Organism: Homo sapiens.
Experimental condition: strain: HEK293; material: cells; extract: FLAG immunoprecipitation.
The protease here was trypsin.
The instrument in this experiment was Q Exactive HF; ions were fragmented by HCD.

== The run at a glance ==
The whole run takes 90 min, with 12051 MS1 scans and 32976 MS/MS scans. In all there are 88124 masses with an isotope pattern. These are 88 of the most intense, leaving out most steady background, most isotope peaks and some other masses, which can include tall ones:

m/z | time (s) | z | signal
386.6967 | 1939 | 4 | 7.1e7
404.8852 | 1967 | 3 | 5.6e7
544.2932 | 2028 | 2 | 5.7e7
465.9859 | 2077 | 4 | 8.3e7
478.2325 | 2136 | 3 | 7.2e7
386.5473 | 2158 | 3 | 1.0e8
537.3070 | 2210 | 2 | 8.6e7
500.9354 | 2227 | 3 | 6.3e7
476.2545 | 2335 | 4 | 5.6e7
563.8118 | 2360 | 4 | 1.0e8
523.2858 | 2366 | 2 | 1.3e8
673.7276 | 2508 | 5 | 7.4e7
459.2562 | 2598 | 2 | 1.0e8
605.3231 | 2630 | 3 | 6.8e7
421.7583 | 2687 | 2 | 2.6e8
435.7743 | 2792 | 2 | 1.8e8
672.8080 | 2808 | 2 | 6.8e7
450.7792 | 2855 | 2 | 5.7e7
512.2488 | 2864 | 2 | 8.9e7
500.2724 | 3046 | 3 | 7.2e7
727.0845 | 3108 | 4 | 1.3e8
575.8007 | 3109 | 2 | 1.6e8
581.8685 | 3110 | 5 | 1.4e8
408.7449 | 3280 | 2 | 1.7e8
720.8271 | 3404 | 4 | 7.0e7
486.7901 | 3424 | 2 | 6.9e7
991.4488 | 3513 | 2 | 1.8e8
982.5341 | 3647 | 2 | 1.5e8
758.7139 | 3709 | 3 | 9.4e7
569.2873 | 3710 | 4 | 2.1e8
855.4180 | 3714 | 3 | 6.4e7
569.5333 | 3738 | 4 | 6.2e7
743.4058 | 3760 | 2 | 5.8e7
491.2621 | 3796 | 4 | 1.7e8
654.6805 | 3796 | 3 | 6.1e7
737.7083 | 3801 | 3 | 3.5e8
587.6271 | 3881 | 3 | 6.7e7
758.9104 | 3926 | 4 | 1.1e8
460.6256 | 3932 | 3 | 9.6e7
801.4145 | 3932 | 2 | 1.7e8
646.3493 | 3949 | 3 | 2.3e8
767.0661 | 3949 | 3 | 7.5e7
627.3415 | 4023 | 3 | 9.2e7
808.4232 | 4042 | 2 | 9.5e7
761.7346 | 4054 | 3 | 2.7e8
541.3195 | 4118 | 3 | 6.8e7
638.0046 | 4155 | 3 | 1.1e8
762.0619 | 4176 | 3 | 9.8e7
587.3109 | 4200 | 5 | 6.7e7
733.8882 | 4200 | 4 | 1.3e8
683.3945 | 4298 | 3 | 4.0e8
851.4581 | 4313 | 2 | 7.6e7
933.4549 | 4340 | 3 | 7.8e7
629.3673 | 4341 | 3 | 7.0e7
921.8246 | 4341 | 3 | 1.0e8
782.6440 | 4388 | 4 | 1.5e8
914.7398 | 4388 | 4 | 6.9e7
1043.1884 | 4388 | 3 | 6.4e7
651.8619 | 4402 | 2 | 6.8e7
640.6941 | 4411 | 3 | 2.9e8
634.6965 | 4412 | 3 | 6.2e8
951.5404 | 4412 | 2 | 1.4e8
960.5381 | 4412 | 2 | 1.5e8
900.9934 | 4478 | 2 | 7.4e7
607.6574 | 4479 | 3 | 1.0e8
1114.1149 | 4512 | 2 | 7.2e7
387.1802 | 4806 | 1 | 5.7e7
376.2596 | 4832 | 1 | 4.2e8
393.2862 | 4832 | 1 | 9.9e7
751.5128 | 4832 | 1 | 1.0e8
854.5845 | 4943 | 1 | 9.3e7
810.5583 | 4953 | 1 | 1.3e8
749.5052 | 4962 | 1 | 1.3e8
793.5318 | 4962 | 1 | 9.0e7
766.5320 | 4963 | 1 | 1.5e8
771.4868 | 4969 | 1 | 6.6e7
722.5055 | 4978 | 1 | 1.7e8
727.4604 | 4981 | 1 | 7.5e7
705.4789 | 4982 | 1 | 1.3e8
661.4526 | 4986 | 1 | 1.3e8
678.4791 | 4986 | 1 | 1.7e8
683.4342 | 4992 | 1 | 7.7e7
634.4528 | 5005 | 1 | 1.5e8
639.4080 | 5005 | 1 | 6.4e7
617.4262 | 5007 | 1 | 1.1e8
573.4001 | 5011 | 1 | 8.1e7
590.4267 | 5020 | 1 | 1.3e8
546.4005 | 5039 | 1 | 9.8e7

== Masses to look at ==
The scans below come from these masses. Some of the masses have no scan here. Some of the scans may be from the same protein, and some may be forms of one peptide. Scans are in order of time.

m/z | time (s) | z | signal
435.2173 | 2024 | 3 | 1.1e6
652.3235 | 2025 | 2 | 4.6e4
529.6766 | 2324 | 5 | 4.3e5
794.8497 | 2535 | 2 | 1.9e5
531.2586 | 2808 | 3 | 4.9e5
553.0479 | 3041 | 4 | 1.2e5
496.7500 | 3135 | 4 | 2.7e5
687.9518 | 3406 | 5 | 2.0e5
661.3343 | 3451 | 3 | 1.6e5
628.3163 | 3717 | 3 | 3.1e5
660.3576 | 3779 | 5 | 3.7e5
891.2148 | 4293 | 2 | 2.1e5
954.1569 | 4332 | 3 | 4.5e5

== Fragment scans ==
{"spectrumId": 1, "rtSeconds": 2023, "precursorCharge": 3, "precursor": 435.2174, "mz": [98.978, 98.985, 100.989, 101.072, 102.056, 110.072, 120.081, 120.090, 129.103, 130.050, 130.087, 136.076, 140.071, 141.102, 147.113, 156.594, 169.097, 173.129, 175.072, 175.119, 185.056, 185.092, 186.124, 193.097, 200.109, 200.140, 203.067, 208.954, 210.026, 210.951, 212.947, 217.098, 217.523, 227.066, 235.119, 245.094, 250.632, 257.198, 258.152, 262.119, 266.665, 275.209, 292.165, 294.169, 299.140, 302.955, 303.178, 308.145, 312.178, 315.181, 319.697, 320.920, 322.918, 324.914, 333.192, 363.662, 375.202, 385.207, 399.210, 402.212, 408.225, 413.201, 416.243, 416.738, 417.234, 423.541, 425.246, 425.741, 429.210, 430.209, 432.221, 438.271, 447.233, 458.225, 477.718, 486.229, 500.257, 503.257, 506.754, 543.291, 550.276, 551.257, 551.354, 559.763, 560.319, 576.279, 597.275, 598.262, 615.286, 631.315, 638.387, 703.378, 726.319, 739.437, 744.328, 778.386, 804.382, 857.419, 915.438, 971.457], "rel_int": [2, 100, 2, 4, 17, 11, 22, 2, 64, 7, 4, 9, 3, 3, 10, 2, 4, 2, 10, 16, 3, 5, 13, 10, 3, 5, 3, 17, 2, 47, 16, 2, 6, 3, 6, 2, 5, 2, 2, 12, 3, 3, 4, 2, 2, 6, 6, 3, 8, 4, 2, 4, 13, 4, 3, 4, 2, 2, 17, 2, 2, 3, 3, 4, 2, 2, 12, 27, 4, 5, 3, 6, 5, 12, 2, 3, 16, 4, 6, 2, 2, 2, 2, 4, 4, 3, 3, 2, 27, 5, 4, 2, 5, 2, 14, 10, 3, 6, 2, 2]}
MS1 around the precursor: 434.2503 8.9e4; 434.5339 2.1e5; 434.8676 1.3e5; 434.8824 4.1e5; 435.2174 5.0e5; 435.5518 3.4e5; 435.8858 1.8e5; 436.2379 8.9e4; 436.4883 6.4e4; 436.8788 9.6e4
Assignment: GKFNLEDTSHR
Certainty: 0.99
Also possible: none found
Peak annotations: Imm-E 102.06; Imm-H 110.07; Imm-F 120.08; y2++ 156.59; b2-NH3+ 169.10; y1+ 175.12; b2+ 186.12; y3++ 200.11; y4++ 250.63; y2-H2O+ 294.17; y5-H2O++ 299.14; y5++ 308.15; y2+ 312.18; b3-H2O+ 315.18; b3+ 333.19; y6-H2O++ 363.66; internal FNL 375.20; y3+ 399.21; y7++ 429.21; b4-NH3+ 430.21; b4+ 447.23; y8-NH3++ 477.72; y8++ 486.23; y4+ 500.26; b5-NH3+ 543.29; y9-NH3++ 551.26; y9++ 559.76; b5+ 560.32; y5-H2O+ 597.28; y5-NH3+ 598.26; y5+ 615.29; y6-H2O+ 726.32; y6+ 744.33; b7+ 804.38; y7+ 857.42; y8+ 971.46
Looks chimeric with: DSSPHFQAEQR, 3+, precursor 434.53. Ions: b2+ 203.07; y2+ 303.18; y3+ 432.22; y4+ 503.26; y5+ 631.32; y6+ 778.39; y7+ 915.44

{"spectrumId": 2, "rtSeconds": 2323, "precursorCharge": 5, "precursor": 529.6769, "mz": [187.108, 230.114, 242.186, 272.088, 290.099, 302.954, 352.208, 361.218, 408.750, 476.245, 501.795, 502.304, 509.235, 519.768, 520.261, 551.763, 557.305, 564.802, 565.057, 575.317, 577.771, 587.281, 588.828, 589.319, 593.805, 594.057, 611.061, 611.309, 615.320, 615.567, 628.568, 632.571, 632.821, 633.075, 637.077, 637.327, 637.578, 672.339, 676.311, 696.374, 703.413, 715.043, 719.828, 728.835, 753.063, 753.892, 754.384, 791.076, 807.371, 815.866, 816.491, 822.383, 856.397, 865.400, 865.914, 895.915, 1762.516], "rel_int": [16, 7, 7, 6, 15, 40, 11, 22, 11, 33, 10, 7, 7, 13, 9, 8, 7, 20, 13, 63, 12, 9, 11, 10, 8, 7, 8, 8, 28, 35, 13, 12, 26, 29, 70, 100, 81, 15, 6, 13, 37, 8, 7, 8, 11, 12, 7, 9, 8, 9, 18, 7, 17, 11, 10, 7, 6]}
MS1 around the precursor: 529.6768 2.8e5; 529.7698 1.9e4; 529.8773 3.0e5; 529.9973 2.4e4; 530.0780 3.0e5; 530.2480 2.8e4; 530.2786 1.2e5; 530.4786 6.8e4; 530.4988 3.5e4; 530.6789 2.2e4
Assignment: VSSDLKEKNHDSQSSSVLKVDSVR
Certainty: 0.99
Also possible: none found
Peak annotations: b2+ 187.11; y4-NH3++ 230.11; internal SSD-H2O 272.09; internal SSD 290.10; y6++ 352.21; y3+ 361.22; y7++ 408.75; y4+ 476.25; y9++ 501.80; y5-H2O+ 557.31; y5+ 575.32; y11++ 588.83; y18+++ 672.34; y13++ 696.37; y6+ 703.41; y19+++ 715.04; y14++ 753.89; y7+ 816.49; b16-H2O++ 856.40; b16++ 865.40

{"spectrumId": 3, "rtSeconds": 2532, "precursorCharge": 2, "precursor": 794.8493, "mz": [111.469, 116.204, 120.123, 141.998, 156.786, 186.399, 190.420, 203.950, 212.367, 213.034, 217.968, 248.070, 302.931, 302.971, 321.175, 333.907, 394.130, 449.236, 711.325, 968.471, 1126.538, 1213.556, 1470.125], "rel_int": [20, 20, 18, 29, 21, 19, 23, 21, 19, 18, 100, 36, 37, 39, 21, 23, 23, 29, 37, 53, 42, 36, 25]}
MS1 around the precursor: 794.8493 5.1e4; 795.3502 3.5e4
Assignment: SC(cam)QSSASAVDFGASSK
Certainty: 0.90
Also possible: none found
Peak annotations: b2+ 248.07; y3+ 321.18; y5+ 449.24; y7+ 711.33; y10+ 968.47; y12+ 1126.54; y13+ 1213.56

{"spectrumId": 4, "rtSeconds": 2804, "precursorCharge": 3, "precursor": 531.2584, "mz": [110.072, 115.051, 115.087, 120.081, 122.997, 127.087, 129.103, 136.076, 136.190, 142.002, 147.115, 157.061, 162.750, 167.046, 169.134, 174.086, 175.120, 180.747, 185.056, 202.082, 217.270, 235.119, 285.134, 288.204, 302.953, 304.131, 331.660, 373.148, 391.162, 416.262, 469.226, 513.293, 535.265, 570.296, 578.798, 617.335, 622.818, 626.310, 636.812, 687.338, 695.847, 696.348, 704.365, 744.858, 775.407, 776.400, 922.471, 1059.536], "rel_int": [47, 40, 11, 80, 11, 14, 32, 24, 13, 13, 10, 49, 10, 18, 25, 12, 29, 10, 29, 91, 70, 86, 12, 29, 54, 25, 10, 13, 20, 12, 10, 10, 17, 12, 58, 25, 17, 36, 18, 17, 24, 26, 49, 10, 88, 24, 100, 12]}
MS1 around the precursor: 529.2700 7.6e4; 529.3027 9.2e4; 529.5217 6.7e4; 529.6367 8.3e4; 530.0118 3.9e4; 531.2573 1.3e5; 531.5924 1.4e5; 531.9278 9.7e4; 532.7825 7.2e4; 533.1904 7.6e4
Assignment: SNFSPHFASSNQLR
Certainty: 0.99
Also possible: none found
Peak annotations: Imm-H 110.07; Imm-F 120.08; a2+ 174.09; y1+ 175.12; b2-NH3+ 185.06; b2+ 202.08; internal PH 235.12; internal HF 285.13; y2+ 288.20; y3+ 416.26; y10++ 578.80; y5+ 617.34; y6-NH3+ 687.34; y12++ 695.85; y12++ isotope 696.35; y6+ 704.37; y7+ 775.41; y8+ 922.47; y9+ 1059.54

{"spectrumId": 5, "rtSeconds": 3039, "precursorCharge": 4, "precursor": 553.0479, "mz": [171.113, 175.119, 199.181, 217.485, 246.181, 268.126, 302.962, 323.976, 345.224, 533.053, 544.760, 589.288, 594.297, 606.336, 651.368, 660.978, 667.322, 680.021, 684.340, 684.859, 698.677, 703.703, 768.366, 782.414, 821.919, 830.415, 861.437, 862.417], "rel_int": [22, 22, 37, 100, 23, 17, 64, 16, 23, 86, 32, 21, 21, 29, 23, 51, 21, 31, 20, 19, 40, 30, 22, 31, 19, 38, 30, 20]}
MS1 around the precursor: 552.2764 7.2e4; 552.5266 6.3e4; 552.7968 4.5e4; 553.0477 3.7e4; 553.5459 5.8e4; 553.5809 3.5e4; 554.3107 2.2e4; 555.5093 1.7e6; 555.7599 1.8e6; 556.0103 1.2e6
Assignment: VAIKHVNLGNENHMYLEVK at M+1
Certainty: 0.90
Also possible: none found
Peak annotations: b2+ 171.11; y2+ 246.18; y5+ 651.37; y11++ 667.32; y17+++ 680.02; y18+++ 703.70; y6+ 782.41; y14++ 830.42

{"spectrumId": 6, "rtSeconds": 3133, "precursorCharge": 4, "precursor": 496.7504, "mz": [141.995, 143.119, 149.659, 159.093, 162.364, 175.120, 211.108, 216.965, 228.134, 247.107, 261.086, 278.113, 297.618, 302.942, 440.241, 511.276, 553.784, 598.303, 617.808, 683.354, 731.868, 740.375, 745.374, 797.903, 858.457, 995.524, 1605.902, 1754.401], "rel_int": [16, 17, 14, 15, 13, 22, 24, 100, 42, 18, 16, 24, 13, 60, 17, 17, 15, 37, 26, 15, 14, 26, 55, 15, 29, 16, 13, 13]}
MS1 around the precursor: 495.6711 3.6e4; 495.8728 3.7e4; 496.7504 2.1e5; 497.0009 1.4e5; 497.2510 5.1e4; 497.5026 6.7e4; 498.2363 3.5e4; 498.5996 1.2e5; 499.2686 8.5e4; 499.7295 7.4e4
Assignment: VQYNNLEQHLFSAQHR
Certainty: 0.99
Also possible: none found
Peak annotations: y1+ 175.12; b2-NH3+ 211.11; b2+ 228.13; internal YN 278.11; y3+ 440.24; y4+ 511.28; y9-NH3++ 553.78; y5+ 598.30; y10-H2O++ 617.81; y11++ 683.35; y12-NH3++ 731.87; y12++ 740.38; y6+ 745.37; y7+ 858.46; y8+ 995.52

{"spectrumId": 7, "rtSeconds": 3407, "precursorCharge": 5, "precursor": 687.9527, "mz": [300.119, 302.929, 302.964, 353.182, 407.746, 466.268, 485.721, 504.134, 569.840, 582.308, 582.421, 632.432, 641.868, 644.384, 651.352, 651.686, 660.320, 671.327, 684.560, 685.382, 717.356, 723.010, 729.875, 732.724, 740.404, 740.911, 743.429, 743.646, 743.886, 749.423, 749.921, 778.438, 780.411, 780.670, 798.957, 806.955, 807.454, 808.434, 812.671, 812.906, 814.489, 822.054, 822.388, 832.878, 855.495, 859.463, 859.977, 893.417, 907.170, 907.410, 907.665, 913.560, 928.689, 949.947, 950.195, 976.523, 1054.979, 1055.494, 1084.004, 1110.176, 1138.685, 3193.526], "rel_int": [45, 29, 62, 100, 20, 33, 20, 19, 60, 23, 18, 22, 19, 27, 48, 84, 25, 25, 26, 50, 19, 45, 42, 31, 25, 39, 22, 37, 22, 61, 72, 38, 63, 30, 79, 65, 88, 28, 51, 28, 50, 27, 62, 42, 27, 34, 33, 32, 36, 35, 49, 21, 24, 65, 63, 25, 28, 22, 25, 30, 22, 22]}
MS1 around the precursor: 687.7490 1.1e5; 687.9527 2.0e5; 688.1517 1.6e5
Assignment: STEFSGSKTSLDSGVPHYSVTEPQVAVNKINR at M+1
Certainty: 0.60
Also possible: none found
Peak annotations: b3-H2O+ 300.12; y7++ 407.75; y10++ 569.84; y5+ 644.38; y17+++ 651.35; y17+++ isotope 651.69; y22+++ 808.43; y7+ 814.49; y15++ 859.46; b9-H2O+ 907.41; y8+ 913.56; y17++ 976.52; y10+ 1138.69

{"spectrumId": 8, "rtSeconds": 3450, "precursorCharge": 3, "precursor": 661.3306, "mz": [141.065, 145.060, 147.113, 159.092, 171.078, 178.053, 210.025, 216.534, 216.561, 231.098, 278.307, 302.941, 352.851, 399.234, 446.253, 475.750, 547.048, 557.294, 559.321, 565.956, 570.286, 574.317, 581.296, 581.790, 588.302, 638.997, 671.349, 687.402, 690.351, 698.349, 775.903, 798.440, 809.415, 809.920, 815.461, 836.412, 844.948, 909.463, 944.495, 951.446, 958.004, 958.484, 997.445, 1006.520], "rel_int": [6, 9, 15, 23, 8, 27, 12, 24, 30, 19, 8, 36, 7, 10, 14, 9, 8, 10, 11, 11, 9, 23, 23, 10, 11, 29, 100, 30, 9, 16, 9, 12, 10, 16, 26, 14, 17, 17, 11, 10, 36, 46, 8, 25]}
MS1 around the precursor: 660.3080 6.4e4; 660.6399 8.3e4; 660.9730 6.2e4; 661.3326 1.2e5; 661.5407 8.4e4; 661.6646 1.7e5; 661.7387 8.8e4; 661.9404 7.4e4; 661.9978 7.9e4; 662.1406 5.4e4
Assignment: SGDSKITFDSEQLQEAVK
Certainty: 0.99
Also possible: none found
Peak annotations: b2+ 145.06; y1+ 147.11; y7-H2O++ 399.23; y4+ 446.25; y5-NH3+ 557.29; b6-H2O+ 570.29; y5+ 574.32; b6+ 588.30; b7-H2O+ 671.35; y6+ 687.40; y7-NH3+ 798.44; y14-H2O++ 809.42; y14-NH3++ 809.92; y7+ 815.46; b8+ 836.41; y8+ 944.50; b9+ 951.45

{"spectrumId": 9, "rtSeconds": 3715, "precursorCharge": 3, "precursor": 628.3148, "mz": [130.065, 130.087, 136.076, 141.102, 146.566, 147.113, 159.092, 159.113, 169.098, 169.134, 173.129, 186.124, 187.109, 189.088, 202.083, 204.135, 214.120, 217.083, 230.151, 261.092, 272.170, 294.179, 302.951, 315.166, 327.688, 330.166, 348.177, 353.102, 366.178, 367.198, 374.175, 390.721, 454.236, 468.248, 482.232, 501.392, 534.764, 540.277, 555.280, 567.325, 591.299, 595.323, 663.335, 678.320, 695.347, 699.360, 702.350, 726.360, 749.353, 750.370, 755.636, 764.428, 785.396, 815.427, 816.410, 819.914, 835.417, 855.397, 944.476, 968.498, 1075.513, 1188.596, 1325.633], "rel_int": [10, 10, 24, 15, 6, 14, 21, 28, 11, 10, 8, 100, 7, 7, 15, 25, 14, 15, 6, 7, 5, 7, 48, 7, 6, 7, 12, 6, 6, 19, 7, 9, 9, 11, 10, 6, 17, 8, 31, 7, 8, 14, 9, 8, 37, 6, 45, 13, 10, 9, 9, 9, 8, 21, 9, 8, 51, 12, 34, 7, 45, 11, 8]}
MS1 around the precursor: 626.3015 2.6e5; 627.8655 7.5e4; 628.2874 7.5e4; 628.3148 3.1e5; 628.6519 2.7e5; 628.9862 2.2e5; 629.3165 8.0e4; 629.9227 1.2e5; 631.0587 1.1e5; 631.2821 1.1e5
Assignment: NVTKDHIMEIFSTYGK
Certainty: 0.99
Also possible: none found
Peak annotations: y1-NH3+ 130.09; Imm-Y 136.08; y1+ 147.11; a2+ 186.12; y2-NH3+ 187.11; internal ST 189.09; y2+ 204.14; b2+ 214.12; internal TK 230.15; internal ME 261.09; b3+ 315.17; b6++ 348.18; internal DHI 366.18; y3+ 367.20; internal IME 374.18; y4+ 468.25; b9++ 534.76; b5-H2O+ 540.28; y5+ 555.28; b10++ 591.30; y11++ 663.34; b6-NH3+ 678.32; b6+ 695.35; b12-H2O++ 699.36; y6+ 702.35; b13-NH3++ 750.37; y7+ 815.43; y14++ 835.42; y8+ 944.48; y9+ 1075.51; y10+ 1188.60; y11+ 1325.63

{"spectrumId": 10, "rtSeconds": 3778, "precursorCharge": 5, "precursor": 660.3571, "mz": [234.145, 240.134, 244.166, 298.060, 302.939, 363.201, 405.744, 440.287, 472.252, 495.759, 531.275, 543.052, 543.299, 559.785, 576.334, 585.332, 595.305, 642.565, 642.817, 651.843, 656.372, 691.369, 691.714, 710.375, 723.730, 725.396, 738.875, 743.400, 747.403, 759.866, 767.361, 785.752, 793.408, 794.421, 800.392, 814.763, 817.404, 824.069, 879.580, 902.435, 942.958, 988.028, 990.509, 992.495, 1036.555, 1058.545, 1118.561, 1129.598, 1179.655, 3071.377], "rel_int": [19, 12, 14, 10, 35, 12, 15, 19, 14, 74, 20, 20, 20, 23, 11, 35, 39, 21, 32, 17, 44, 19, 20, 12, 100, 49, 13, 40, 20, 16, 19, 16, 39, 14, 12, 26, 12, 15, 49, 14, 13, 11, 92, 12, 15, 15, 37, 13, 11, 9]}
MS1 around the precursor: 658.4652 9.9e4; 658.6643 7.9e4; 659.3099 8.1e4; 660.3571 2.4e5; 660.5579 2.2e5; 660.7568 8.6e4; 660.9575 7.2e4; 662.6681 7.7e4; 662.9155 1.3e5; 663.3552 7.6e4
Assignment: KQAGSLASLSDAPPLKSGLSSLAGAPSLKDSESK
Certainty: 0.99
Also possible: none found
Peak annotations: y2+ 234.15; b2-NH3+ 240.13; b8-H2O++ 363.20; b5+ 472.25; y9++ 495.76; y10++ 531.28; y11++ 559.79; b6+ 585.33; y12++ 595.31; y13++ 651.84; b7+ 656.37; y21+++ 691.37; b15-NH3++ 710.38; y22+++ 723.73; b8-H2O+ 725.40; y15++ 738.88; b8+ 743.40; y23+++ 747.40; y24+++ 785.75; y25+++ 814.76; y20++ 988.03; y9+ 990.51; y21++ 1036.56; b11+ 1058.55; y11+ 1118.56; b12+ 1129.60

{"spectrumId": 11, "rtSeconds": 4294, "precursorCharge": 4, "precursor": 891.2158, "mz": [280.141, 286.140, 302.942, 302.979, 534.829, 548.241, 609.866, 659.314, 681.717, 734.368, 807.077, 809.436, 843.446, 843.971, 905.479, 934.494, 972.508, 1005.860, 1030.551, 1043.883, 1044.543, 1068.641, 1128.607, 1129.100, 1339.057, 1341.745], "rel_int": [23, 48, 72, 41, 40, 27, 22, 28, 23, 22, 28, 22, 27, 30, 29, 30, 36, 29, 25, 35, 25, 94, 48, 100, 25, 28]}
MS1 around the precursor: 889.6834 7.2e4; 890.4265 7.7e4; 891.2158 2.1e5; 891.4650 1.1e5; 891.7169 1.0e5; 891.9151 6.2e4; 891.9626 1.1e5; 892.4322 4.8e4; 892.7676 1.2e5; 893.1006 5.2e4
Assignment: LGDFDVSYASHIPVQFVTDQSSVPVKEINLQK at M+1
Certainty: 0.60
Also possible: none found
Peak annotations: b3+ 286.14; y9++ 534.83; b5+ 548.24; y15++ 843.45; y18++ 1030.55; y9+ 1068.64; y20++ 1128.61; y20++ isotope 1129.10

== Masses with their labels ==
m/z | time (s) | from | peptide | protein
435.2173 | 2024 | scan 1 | GKFNLEDTSHR | ZDBF2
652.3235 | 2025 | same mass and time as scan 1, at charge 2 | GKFNLEDTSHR | ZDBF2
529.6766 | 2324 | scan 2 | VSSDLKEKNHDSQSSSVLKVDSVR | ZDBF2
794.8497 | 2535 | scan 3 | SC(cam)QSSASAVDFGASSK | ZDBF2
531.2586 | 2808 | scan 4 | SNFSPHFASSNQLR | HDX
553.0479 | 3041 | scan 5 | VAIKHVNLGNENHMYLEVK at M+1 | ZDBF2
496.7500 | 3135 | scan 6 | VQYNNLEQHLFSAQHR | ZDBF2
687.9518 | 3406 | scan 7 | STEFSGSKTSLDSGVPHYSVTEPQVAVNKINR at M+1 (uncertain) | ZDBF2, if the peptide is right
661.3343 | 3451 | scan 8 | SGDSKITFDSEQLQEAVK | ZDBF2
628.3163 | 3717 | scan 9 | NVTKDHIMEIFSTYGK | RNPS1
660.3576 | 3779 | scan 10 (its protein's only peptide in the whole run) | KQAGSLASLSDAPPLKSGLSSLAGAPSLKDSESK | CEP43 (rests on one peptide)
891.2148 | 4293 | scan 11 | LGDFDVSYASHIPVQFVTDQSSVPVKEINLQK at M+1 (uncertain) | ZDBF2, if the peptide is right
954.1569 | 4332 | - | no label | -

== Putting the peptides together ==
- Scans 1, 2, 3, 5, 6 and 8: 6 peptides of DBF4-type zinc finger-containing protein 2 (ZDBF2, Q9HCK1). These scans cover residues 13-28, 1075-1092, 1133-1151, 1665-1675, 1702-1717 and 1776-1799 of its 2354 residues. Scans 7 and 11 may belong here too.